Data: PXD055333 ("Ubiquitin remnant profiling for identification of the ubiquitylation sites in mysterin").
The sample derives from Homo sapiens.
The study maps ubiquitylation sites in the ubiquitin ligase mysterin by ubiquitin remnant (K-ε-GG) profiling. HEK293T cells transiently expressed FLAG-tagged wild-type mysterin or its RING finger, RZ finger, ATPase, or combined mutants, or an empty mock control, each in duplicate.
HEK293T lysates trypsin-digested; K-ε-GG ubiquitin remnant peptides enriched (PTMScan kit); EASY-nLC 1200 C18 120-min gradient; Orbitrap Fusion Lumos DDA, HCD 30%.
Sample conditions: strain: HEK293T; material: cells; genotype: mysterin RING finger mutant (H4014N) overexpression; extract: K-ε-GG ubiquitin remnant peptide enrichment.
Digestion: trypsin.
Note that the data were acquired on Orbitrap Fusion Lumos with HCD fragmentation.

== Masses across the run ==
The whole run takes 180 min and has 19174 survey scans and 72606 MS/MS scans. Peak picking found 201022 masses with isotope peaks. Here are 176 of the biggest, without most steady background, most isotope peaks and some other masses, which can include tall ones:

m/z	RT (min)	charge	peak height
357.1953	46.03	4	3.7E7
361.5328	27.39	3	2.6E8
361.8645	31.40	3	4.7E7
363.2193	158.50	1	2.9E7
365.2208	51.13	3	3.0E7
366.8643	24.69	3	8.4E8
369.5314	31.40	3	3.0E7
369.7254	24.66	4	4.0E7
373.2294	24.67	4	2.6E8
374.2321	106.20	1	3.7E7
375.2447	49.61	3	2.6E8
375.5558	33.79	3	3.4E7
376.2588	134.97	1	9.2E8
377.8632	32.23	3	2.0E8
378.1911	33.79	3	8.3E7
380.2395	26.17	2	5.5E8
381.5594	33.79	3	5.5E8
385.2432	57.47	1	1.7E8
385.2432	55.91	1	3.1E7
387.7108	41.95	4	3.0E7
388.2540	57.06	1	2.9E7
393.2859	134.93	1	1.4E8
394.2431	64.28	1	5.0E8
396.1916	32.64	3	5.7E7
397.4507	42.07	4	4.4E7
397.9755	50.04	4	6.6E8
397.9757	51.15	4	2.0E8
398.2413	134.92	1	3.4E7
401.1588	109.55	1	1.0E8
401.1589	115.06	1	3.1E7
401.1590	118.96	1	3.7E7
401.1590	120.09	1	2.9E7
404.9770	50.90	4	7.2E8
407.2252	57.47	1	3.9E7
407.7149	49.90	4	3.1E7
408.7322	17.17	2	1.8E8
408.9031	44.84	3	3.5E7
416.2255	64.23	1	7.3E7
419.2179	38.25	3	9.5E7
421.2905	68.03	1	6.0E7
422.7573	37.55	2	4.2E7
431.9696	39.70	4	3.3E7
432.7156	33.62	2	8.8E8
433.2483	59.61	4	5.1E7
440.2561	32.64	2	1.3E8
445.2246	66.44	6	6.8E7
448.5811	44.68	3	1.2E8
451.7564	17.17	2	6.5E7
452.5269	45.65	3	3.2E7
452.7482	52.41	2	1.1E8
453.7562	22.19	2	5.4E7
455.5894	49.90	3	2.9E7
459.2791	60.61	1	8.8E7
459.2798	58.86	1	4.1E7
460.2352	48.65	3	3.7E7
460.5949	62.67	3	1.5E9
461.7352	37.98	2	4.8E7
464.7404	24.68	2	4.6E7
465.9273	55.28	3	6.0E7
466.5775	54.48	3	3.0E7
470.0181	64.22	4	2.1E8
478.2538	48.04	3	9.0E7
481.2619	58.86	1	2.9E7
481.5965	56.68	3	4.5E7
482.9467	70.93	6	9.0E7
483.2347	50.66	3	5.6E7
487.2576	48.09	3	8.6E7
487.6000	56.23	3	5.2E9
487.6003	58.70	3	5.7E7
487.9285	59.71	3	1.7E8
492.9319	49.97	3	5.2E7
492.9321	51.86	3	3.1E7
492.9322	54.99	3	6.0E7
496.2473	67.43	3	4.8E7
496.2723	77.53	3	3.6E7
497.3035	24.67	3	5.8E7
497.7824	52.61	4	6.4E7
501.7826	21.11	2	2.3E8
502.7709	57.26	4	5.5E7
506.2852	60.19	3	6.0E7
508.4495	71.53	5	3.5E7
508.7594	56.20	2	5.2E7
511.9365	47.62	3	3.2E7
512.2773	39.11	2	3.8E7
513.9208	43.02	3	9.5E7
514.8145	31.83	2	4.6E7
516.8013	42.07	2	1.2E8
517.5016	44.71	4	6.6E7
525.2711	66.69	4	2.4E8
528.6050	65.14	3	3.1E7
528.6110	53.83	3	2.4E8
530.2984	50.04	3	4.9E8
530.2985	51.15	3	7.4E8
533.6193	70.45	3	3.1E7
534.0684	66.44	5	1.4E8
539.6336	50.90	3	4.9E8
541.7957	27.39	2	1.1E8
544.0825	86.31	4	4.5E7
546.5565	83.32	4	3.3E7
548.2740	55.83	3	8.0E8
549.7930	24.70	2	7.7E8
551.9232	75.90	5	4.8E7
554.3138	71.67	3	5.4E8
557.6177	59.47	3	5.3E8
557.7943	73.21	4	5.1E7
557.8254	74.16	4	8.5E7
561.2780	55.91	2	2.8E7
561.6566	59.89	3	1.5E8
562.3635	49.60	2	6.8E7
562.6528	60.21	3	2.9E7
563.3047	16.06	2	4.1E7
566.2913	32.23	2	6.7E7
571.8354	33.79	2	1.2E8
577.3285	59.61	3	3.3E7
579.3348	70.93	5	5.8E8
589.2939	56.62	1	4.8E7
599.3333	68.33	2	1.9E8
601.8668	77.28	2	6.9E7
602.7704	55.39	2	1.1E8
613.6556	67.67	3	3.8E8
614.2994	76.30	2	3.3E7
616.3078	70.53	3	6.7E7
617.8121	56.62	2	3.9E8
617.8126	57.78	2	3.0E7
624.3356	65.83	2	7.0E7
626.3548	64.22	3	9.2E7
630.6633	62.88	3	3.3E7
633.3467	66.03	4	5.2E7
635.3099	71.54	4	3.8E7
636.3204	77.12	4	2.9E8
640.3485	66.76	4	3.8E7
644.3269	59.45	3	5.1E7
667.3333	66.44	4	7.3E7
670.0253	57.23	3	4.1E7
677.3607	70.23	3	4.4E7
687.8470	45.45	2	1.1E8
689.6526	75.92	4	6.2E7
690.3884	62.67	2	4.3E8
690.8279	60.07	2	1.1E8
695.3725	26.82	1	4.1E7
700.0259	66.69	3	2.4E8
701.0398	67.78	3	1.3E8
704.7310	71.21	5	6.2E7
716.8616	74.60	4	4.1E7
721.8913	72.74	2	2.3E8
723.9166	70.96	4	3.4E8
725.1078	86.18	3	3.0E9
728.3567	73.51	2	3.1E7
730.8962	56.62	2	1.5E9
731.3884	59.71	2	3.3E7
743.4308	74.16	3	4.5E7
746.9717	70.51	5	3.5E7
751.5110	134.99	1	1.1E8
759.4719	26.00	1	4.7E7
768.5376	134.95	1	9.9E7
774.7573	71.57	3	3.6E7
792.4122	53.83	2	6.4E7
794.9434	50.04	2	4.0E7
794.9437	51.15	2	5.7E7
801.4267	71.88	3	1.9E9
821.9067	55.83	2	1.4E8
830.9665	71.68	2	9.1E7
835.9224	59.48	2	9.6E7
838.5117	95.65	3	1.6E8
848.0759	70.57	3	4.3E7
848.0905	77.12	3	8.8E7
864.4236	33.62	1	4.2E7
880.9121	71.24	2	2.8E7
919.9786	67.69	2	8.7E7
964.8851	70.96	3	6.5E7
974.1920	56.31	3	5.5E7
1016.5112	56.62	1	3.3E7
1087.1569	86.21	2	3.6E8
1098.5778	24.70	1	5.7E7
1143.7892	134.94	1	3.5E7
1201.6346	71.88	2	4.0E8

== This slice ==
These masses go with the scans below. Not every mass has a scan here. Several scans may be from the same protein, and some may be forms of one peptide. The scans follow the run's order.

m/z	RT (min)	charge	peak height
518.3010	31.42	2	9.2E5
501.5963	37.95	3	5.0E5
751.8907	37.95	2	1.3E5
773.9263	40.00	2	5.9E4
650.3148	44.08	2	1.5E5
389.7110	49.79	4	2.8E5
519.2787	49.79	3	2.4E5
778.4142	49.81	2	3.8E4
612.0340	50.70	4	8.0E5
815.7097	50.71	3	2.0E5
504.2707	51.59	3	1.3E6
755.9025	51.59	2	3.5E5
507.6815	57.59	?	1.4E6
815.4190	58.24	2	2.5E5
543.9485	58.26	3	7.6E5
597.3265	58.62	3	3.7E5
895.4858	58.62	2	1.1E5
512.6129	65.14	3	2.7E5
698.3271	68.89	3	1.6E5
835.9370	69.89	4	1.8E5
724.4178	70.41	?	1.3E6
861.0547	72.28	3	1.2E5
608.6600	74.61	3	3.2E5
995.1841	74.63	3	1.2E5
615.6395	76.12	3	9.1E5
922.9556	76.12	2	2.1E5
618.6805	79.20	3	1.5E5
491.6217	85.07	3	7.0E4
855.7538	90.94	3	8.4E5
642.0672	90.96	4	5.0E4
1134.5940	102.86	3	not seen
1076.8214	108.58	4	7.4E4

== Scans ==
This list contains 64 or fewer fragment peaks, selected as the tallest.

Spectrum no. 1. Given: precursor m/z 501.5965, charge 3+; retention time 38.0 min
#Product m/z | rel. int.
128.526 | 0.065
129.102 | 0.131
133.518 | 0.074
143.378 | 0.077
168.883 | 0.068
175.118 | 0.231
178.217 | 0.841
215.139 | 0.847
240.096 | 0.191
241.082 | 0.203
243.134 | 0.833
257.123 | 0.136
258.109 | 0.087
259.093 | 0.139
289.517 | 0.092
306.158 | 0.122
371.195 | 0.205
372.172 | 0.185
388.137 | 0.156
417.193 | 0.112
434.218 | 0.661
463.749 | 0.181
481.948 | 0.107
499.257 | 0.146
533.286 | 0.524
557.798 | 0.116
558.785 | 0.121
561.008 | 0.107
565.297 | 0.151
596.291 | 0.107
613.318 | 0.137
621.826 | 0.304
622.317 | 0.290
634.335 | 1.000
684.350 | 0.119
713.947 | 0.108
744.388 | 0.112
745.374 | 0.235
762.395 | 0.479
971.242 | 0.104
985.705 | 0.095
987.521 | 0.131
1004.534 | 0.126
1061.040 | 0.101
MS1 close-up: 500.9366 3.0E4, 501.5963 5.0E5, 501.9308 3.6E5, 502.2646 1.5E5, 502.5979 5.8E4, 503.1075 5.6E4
Identified fragments: y1 +R (175.118); y2 +M (306.158); y3 +Q (434.218); y4 +V (533.286); y5 +T (634.335); y6 +Q (762.395); y7 +K(+114.04) (1004.534); b2 +LE (243.134); b3 +Q (371.195); b4 +Q (499.257); y3-NH3 (417.193); y6-H2O (744.388); y6-NH3 (745.374); y8-H2O++ (557.798); y9-H2O++ (621.826); y9-NH3++ (622.317); a2 (215.139); internal EQ-H2O (240.096); internal QQ (257.123); internal EQ (258.109)
ID: LEQQK(+114.04)QTVQMR
Certainty: confident, 99%

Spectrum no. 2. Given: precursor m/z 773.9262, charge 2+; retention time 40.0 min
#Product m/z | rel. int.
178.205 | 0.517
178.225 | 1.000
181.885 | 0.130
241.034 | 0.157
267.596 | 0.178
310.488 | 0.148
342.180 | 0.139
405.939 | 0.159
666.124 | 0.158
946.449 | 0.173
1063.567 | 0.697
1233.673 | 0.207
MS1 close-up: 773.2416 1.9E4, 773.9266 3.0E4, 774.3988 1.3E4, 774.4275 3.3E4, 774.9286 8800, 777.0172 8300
Identified fragments: y9 (1063.567); y11 +AV (1233.673)
ID: AK(+114.04)AVPLIHQEGNR
Certainty: possible, 60%

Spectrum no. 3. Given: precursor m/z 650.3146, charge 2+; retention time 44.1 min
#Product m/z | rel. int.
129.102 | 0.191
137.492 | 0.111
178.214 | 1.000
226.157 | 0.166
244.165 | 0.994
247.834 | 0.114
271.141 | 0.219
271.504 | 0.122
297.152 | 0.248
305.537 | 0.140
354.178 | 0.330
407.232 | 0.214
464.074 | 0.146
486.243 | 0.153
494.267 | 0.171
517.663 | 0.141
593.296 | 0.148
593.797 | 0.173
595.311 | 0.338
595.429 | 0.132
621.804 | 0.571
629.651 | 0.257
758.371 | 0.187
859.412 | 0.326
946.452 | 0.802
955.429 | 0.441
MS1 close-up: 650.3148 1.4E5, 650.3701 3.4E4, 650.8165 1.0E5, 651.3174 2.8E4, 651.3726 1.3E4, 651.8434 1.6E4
Identified fragments: y2 +PK (244.165); y3 +Y (407.232); y4 +S (494.267); y5 +T (595.311); y6 +Y (758.371); y7 +T (859.412); y8 +S (946.452); b2 +(-17.03)-QK(+114.04) (354.178); y1-H2O (129.102); y2-H2O (226.157)
ID: (-17.03)-QK(+114.04)STYTSYPK
Certainty: confident, 99%

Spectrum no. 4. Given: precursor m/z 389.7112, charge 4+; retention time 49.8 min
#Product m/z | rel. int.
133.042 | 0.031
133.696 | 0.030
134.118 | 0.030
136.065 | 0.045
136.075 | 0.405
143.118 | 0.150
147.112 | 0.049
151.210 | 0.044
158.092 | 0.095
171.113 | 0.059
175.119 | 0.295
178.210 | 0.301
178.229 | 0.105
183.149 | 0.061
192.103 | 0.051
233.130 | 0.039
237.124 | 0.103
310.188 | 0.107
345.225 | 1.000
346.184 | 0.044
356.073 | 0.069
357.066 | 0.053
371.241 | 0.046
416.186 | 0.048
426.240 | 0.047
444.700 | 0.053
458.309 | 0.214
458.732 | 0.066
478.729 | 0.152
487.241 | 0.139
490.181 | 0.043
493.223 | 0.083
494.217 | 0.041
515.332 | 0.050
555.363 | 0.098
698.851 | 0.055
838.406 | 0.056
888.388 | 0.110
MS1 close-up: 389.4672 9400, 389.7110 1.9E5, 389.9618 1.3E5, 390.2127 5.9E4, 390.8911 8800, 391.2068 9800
Identified fragments: y1 +R (175.119); y3 +GI (345.225); y4 +L (458.309); y5 +P (555.363); b6 (888.388); b6++ (444.700); y1-NH3 (158.092); a2 (237.124); internal LG-CO (143.118); internal LG (171.113); imm. Y (136.075)
ID: YTEHK(+114.04)DIPLGIR
Certainty: probable, 90%

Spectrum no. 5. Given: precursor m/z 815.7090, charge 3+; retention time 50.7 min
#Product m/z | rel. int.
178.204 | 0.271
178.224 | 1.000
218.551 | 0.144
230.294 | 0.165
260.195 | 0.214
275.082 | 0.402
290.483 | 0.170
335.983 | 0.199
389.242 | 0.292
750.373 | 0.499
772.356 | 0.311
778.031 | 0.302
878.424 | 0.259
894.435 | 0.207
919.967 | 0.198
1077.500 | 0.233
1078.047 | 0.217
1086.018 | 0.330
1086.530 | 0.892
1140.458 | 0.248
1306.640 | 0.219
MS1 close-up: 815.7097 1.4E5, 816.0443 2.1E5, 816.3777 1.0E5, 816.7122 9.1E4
Identified fragments: y2 +LK (260.195); y3 +E (389.242); y6 +TME (750.373); y7 +Q (878.424); y18++ (1086.018); b2 +NC(+57.02) (275.082); b10 (1140.458); y18-NH3++ (1077.500)
ID: NC(+57.02)GQTVHDEVANK(+114.04)QTMEELK
Certainty: probable, 90%

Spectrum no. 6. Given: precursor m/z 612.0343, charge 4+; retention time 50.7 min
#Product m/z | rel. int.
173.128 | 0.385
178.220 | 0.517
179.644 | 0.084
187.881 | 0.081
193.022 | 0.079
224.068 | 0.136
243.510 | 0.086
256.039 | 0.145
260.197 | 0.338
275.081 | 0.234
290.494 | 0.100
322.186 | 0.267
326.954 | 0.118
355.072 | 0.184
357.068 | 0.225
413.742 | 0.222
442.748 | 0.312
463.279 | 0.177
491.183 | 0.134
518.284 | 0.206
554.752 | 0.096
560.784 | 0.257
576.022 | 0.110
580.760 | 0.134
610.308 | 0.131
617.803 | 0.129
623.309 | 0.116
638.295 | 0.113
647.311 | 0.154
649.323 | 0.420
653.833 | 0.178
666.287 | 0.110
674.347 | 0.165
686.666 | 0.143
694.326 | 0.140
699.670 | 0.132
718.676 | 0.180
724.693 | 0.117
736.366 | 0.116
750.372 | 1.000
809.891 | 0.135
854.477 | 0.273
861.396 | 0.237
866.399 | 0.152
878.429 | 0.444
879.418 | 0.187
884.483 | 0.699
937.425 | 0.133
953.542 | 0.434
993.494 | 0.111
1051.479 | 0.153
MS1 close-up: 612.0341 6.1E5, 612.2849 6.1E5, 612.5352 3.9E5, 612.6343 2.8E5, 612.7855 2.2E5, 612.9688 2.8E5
The same neutral mass as scan 5, at another charge and at about the same time. The peaks in common include scan 5's b2, y2, y6 and y7.
Identified fragments: y2 +LK (260.197); y4 +EE (518.284); y5 +M (649.323); y6 +T (750.372); y7 +Q (878.429); y8++ +K(+114.04) (560.784); y9++ +N (617.803); b2 +NC(+57.02) (275.081); y7-NH3 (861.396); internal TMEE (491.183)
ID: NC(+57.02)GQTVHDEVANK(+114.04)QTMEELK
Certainty: probable, 90%

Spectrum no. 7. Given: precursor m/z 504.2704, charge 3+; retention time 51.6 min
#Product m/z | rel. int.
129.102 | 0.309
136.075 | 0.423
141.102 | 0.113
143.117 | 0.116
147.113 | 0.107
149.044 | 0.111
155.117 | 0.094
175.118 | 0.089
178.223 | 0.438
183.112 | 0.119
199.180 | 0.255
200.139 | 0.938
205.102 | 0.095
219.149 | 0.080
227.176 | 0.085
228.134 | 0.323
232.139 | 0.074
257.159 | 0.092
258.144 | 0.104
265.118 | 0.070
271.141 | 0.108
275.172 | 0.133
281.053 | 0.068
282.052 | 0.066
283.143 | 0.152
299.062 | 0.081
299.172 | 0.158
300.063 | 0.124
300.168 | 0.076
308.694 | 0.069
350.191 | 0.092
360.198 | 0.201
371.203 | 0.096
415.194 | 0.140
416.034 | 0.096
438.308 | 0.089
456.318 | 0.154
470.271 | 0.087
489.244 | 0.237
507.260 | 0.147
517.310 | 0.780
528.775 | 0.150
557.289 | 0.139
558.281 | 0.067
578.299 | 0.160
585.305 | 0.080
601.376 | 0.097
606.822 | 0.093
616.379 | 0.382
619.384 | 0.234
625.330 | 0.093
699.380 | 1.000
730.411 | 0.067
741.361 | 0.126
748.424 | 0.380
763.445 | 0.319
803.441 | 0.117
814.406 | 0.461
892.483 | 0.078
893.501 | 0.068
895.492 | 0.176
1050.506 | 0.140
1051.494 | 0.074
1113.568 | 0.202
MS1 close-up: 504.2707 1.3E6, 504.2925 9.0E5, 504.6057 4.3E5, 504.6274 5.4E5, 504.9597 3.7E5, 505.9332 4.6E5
Identified fragments: y1 +R (175.118); y3 +GQ (360.198); y4 +E (489.244); y6 +PL (699.380); y6++ (350.191); y7 +D (814.406); y8++ +K(+114.04) (528.775); y9 +G (1113.568); y9++ (557.289); y10++ +V (606.822); b2 +NI (228.134); b3 +A (299.172); y5-NH3 (585.305); a2 (200.139); internal GK(+114.04)D (415.194); internal AVGK(+114.04) (470.271)
ID: NIAVGK(+114.04)DPLEGQR
Certainty: confident, 99%

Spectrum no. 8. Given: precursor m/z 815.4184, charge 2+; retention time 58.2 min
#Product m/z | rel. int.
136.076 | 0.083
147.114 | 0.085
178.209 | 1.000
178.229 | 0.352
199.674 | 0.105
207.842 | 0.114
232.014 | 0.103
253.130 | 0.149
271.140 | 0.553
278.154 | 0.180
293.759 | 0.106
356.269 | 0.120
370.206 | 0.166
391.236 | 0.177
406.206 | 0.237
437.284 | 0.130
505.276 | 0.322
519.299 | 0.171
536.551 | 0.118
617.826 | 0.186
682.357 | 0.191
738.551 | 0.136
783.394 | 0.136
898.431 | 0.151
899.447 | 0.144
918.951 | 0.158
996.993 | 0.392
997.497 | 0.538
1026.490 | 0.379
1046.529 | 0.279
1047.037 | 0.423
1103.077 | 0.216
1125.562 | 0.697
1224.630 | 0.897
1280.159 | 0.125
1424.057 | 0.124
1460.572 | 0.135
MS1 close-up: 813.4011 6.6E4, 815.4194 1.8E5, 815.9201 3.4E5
Identified fragments: y1 +K (147.114); y2 +M (278.154); y3 +I (391.236); y4 +Q (519.299); y5 +Y (682.357); y6 +T (783.394); y7 +D (898.431); y8 +Q (1026.490); y9 +V (1125.562); y10 +V (1224.630); b2 +YK(+114.04) (406.206); b3 +V (505.276); imm. Y (136.076)
ID: YK(+114.04)VVQDTYQIMK
Certainty: confident, 99%

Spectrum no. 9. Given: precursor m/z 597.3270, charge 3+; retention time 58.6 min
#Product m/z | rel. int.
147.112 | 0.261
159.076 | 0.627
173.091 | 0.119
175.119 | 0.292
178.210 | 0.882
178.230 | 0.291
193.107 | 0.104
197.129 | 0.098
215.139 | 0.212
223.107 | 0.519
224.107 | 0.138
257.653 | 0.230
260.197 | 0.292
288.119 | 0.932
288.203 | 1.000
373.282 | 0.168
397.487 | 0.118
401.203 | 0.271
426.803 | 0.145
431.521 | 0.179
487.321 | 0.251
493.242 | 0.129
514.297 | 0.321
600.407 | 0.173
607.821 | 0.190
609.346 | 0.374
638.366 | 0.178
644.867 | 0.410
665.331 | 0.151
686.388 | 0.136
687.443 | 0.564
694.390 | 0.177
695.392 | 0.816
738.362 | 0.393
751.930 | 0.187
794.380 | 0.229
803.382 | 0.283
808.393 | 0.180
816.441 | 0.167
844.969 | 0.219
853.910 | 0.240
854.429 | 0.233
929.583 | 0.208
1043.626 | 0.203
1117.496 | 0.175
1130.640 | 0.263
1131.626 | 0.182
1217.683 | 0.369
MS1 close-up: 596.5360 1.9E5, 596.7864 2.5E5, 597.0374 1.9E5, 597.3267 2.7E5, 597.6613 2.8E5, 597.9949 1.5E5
Identified fragments: y1 +K (147.112); y2 +L (260.197); y3 +L (373.282); y4 +N (487.321); y5 +L (600.407); y6 +S (687.443); y7 +K(+114.04) (929.583); y8 +N (1043.626); y9 +S (1130.640); y10 +S (1217.683); y10++ (609.346); y11++ +A (644.867); y12++ +T (695.392); y13++ +I (751.930); y14++ +E (816.441); y15++ +G (844.969); b2 +TG (159.076); b3 +E (288.119); b4 +I (401.203); y12-H2O++ (686.388); internal TA (173.091); internal IT-H2O (197.129); internal IT (215.139)
ID: TGEITASSNK(+114.04)SLNLLK
Certainty: confident, 99%

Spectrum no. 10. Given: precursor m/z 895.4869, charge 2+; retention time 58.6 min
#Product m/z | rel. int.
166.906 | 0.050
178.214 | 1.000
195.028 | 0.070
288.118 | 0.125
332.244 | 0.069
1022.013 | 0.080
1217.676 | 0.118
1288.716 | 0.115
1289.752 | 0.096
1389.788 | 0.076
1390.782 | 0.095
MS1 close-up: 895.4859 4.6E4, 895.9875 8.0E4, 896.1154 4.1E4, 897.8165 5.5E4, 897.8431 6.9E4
Identified fragments: y10 (1217.676); y11 +A (1288.716); y12 +T (1389.788); b3 +TGE (288.118); y12 isotope (1390.782)
ID: TGEITASSNK(+114.04)SLNLLK
Certainty: probable, 85%

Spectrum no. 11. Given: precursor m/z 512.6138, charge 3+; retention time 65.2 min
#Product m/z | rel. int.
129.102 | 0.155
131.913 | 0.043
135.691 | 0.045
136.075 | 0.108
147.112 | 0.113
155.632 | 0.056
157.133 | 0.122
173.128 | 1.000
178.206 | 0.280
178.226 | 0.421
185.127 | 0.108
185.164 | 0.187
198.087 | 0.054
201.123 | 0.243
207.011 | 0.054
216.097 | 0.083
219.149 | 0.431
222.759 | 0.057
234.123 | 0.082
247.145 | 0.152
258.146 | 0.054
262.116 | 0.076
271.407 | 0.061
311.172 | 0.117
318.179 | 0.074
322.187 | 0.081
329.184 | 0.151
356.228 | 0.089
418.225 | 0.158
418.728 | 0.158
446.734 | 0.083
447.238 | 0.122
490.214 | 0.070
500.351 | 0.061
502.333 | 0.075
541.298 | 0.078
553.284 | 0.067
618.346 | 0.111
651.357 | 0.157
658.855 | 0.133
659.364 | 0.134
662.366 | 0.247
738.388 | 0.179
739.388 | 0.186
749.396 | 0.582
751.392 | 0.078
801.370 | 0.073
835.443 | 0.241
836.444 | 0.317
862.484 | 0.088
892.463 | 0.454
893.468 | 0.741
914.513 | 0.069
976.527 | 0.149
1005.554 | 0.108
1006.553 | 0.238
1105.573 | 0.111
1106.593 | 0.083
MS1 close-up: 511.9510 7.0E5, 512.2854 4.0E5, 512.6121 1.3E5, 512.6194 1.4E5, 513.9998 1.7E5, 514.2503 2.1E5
Identified fragments: y1 +K (147.112); y3 +K(+114.04)I (502.333); y4 +C(+57.02) (662.366); y5 +S (749.396); y6 +I (862.484); y7 +N (976.527); y8 +E (1105.573); y8++ (553.284); b2 +FV (247.145); b3 +A (318.179); y1-H2O (129.102); a2 (219.149)
ID: FVALENISC(+57.02)K(+114.04)IK
Certainty: confident, 98%

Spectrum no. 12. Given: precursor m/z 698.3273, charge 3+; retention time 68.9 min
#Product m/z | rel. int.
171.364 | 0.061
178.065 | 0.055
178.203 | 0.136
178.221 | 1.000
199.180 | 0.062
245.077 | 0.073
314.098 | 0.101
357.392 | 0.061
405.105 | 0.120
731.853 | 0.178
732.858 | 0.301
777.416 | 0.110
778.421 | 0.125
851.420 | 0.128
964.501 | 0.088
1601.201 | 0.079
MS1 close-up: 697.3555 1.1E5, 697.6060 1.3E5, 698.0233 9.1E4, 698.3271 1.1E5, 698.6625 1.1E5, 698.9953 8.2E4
Identified fragments: y7 (777.416); y12++ (731.853); b2 +DE (245.077); b3 +C(+57.02) (405.105)
ID: DEC(+57.02)LLPC(+57.02)K(+114.04)DAPELGYAK
Certainty: probable, 85%

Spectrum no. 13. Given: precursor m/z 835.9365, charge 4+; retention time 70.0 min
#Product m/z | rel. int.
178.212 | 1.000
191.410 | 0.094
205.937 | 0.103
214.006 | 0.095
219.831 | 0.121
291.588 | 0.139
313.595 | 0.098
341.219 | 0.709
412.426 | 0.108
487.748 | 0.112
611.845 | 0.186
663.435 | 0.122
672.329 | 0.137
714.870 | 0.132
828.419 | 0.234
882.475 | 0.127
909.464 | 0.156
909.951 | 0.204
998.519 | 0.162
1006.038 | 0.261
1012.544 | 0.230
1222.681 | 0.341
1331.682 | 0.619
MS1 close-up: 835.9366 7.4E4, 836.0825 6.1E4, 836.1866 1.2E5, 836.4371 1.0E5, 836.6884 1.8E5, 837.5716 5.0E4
Identified fragments: y3 +PPK (341.219); y9 (1012.544); y11 +PL (1222.681); y11++ (611.845); b12 (1331.682); b13++ +P (714.870)
ID: K(+114.04)AEGKATSTTELPPEYLTSPLSQQSQLPPK
Certainty: possible, 40%
Runners-up: KAEGK(+114.04)ATSTTELPPEYLTSPLSQQSQLPPK (unlikely, 20%)
Same sequence; the site is what is uncertain.

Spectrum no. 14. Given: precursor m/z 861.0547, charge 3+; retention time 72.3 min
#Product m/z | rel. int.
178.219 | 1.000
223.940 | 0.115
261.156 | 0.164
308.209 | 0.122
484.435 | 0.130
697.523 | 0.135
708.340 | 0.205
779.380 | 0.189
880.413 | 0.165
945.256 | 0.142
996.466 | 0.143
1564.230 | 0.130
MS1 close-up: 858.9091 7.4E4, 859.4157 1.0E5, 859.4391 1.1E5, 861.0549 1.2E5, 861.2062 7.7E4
Identified fragments: y2 +NK (261.156); y6 (708.340); y7 +A (779.380); y8 +T (880.413); b7 (996.466)
ID: NK(+114.04)DTYFLSSEEC(+57.02)ITAGDFQNK
Certainty: probable, 90%

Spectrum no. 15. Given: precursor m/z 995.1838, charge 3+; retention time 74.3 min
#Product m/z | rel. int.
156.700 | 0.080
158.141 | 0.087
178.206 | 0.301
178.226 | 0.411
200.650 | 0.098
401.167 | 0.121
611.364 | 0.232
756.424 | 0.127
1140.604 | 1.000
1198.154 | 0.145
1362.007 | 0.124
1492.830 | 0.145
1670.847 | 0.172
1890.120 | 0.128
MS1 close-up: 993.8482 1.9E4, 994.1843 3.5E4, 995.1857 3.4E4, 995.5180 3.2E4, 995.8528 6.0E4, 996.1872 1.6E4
Identified fragments: y4 (611.364); y12 (1492.830); y19++ (1140.604)
ID: ATSTTELPPEYLTSPLSQQSQLPPK(+114.04)R
Certainty: possible, 60%

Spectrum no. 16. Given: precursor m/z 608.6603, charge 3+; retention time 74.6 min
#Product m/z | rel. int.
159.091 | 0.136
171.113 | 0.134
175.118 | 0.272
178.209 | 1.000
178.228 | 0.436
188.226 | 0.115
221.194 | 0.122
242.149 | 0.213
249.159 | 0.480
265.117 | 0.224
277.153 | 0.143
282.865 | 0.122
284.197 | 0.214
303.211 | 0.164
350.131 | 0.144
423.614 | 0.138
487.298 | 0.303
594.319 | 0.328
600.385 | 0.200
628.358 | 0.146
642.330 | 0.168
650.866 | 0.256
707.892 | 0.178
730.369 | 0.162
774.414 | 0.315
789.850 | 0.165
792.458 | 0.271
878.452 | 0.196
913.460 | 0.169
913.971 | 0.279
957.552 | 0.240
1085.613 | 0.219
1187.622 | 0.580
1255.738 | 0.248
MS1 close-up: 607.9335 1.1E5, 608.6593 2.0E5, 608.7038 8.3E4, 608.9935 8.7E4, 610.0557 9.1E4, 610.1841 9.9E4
Identified fragments: y1 +R (175.118); y4 +AQI (487.298); y5 +L (600.385); y7 +DK(+114.04) (957.552); y8 +Q (1085.613); y10++ +GL (628.358); y12++ +YE (774.414); b2 +LY (277.153); a2 (249.159)
ID: LYYEGLQDK(+114.04)LAQIR
Certainty: confident, 99%

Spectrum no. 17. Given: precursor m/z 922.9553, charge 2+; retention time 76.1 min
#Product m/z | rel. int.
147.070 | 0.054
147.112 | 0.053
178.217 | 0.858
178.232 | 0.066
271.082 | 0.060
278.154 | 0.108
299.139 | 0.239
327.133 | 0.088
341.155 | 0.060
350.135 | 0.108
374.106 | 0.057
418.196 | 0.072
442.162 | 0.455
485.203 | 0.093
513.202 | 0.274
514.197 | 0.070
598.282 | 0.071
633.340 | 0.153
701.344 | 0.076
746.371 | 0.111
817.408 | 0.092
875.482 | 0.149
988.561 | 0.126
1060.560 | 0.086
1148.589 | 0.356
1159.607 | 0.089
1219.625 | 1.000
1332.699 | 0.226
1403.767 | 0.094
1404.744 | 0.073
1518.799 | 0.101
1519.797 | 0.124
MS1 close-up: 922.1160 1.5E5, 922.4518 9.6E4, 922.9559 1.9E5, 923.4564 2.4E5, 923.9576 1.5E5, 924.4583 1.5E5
Identified fragments: y1 +K (147.112); y2 +M (278.154); y5 +NLQ (633.340); y6 +K(+114.04) (875.482); y7 +L (988.561); y8 +C(+57.02) (1148.589); y9 +A (1219.625); y10 +I (1332.699); y11 +A (1403.767); y12 +D (1518.799); b2 +YY (327.133); b3 +D (442.162); b4 +A (513.202); b9-NH3++ (598.282); a2 (299.139); a4 (485.203); internal YDA (350.135); y12 isotope (1519.797)
ID: YYDAIAC(+57.02)LK(+114.04)NLQMK
Certainty: confident, 99%

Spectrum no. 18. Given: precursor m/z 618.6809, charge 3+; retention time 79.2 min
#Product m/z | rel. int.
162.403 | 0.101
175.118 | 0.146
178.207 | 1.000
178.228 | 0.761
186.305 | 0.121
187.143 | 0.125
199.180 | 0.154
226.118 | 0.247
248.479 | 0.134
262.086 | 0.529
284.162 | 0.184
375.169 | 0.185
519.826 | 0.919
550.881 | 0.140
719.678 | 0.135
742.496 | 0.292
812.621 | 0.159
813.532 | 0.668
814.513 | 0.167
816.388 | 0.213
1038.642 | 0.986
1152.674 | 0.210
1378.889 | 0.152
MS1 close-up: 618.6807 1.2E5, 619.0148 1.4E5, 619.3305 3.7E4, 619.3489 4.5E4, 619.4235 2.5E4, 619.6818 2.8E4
Identified fragments: y1 +R (175.118); y5 (742.496); y6 +A (813.532); y8 +PQ (1038.642); y8++ (519.826); y9 +N (1152.674); b2 +TC(+57.02) (262.086); b3 +I (375.169); b7 (816.388); internal PQ (226.118)
ID: TC(+57.02)ILDVNPQALK(+114.04)VLR
Certainty: confident, 99%

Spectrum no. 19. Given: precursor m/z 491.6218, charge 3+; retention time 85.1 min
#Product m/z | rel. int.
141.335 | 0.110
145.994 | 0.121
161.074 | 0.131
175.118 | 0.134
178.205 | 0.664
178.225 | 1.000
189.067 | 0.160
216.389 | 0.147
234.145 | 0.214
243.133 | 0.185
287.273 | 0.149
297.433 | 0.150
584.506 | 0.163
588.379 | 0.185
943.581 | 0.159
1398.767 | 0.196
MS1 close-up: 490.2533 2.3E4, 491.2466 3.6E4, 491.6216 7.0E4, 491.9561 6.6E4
Identified fragments: y2 +SK (234.145); y5 +LLQ (588.379); y7 +IK(+114.04) (943.581); b2 +GM (189.067); a2 (161.074)
ID: GMLEVIK(+114.04)LLQSK
Certainty: probable, 90%

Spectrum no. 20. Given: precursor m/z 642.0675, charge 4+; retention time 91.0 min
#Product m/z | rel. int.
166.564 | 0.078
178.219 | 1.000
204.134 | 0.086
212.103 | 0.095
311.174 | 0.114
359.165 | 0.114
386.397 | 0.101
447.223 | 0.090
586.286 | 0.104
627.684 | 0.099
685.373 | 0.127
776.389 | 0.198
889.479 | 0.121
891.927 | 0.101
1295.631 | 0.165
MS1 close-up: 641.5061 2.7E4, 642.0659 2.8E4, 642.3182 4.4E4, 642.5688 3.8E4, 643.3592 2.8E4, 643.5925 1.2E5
Identified fragments: y2 +GK (204.134); y4 +QD (447.223); y6 +SK(+114.04) (776.389); y7 +L (889.479); y10 +DQY (1295.631); b7 (685.373); internal PNV (311.174)
ID: VFGAPNVVEDEIDQYLSK(+114.04)QDGK
Certainty: probable, 90%

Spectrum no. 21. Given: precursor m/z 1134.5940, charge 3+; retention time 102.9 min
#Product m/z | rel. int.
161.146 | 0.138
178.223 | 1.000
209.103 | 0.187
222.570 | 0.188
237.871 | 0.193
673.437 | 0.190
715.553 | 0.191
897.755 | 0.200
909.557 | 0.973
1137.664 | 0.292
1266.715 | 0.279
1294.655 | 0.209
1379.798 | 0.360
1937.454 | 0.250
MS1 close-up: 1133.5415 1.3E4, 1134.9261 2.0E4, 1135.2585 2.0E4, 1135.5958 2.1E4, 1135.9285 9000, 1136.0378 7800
Identified fragments: y9 (909.557); y11 +LD (1137.664); y12 +E (1266.715); y13 +L (1379.798); b2 +AH (209.103)
ID: AHAAVWNAQEAQADFAK(+114.04)VLELDPALAPVVSR
Certainty: possible, 60%

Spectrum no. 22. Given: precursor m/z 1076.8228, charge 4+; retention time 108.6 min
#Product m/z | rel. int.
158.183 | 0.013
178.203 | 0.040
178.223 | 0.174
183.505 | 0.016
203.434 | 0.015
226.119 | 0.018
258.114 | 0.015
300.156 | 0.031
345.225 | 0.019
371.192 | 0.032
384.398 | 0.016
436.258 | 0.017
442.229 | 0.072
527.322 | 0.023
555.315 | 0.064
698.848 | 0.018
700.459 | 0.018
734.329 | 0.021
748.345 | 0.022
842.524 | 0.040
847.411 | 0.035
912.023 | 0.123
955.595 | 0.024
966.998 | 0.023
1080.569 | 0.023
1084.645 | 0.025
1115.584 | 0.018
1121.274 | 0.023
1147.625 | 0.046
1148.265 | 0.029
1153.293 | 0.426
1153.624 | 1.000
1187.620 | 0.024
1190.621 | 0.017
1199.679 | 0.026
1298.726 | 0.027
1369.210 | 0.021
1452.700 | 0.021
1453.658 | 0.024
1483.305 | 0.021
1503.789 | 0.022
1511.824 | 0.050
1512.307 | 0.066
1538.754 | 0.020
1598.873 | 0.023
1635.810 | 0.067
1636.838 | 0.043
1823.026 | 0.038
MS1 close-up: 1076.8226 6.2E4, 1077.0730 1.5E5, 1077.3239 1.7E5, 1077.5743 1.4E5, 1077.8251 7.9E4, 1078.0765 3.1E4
Identified fragments: y3 +GLR (345.225); y5 +K(+114.04)L (700.459); y7 +AA (842.524); y8 +I (955.595); y9 +E (1084.645); y10 +D (1199.679); y11 +V (1298.726); y16 (1823.026); y16++ (912.023); y26++ (1483.305); y27++ +G (1511.824); y31+++ (1153.293); b3 +AEV (300.156); b4 +A (371.192); b5 +A (442.229); b6 +I (555.315); b8 +YE (847.411); b28++ (1503.789); a6 (527.322); internal PPQI (436.258); y31+++ isotope (1153.624)
ID: AEVAAIYEPPQIGTQNSLELLEDPKAEVVDEIAAK(+114.04)LGLR
Certainty: probable, 90%

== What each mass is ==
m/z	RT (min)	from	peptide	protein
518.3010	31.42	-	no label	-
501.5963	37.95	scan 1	LEQQK(+114.04)QTVQMR	HGS
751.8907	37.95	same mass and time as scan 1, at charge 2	LEQQK(+114.04)QTVQMR	HGS
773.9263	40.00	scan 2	AK(+114.04)AVPLIHQEGNR (uncertain)	AIP, if the peptide is right
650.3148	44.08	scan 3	(-17.03)-QK(+114.04)STYTSYPK	HGS
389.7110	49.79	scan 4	YTEHK(+114.04)DIPLGIR	NPLOC4
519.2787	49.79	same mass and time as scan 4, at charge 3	YTEHK(+114.04)DIPLGIR	NPLOC4
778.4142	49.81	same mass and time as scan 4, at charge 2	YTEHK(+114.04)DIPLGIR	NPLOC4
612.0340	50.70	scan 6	NC(+57.02)GQTVHDEVANK(+114.04)QTMEELK	HGS
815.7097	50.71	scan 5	NC(+57.02)GQTVHDEVANK(+114.04)QTMEELK	HGS
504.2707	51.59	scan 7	NIAVGK(+114.04)DPLEGQR	AIP
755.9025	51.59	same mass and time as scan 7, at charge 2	NIAVGK(+114.04)DPLEGQR	AIP
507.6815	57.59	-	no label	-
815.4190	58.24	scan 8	YK(+114.04)VVQDTYQIMK	HGS
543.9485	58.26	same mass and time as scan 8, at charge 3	YK(+114.04)VVQDTYQIMK	HGS
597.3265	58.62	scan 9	TGEITASSNK(+114.04)SLNLLK	NPLOC4
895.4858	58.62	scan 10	TGEITASSNK(+114.04)SLNLLK	NPLOC4
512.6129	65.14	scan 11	FVALENISC(+57.02)K(+114.04)IK	NPLOC4
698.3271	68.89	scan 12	DEC(+57.02)LLPC(+57.02)K(+114.04)DAPELGYAK	NPLOC4
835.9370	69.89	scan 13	K(+114.04)AEGKATSTTELPPEYLTSPLSQQSQLPPK (only a guess)	HGS, if the peptide is right
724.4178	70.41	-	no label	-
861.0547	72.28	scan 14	NK(+114.04)DTYFLSSEEC(+57.02)ITAGDFQNK	NPLOC4
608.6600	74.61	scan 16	LYYEGLQDK(+114.04)LAQIR	HGS
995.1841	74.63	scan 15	ATSTTELPPEYLTSPLSQQSQLPPK(+114.04)R (uncertain)	HGS, if the peptide is right
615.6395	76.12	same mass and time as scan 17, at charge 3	YYDAIAC(+57.02)LK(+114.04)NLQMK	AIP
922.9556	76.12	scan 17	YYDAIAC(+57.02)LK(+114.04)NLQMK	AIP
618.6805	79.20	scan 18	TC(+57.02)ILDVNPQALK(+114.04)VLR	PALS2
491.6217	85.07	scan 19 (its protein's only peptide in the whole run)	GMLEVIK(+114.04)LLQSK	NANP (rests on one peptide)
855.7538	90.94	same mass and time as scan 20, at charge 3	VFGAPNVVEDEIDQYLSK(+114.04)QDGK	NPLOC4
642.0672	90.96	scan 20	VFGAPNVVEDEIDQYLSK(+114.04)QDGK	NPLOC4
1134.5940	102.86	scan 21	AHAAVWNAQEAQADFAK(+114.04)VLELDPALAPVVSR (uncertain)	AIP, if the peptide is right
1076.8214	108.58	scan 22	AEVAAIYEPPQIGTQNSLELLEDPKAEVVDEIAAK(+114.04)LGLR	NPLOC4

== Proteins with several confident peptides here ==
- Scans 1, 3, 5, 6, 8 and 16: 5 peptides of Hepatocyte growth factor-regulated tyrosine kinase substrate (HGS, O14964). These scans cover residues 74-93, 125-136, 282-291, 465-478 and 547-557 of its 777 residues. Scans 13 and 15 may belong here too.
- Scans 4, 9, 10, 11, 12, 14, 20 and 22: 7 peptides of Nuclear protein localization protein 4 homolog (NPLOC4, Q8TAT6). These scans cover residues 53-68, 99-120, 180-191, 256-306, 330-350 and 397-413 of its 608 residues.
- Scans 7 and 17: 2 peptides of AH receptor-interacting protein (AIP, O00170). These scans cover residues 107-119 and 202-215 of its 330 residues. Scans 2 and 21 may belong here too.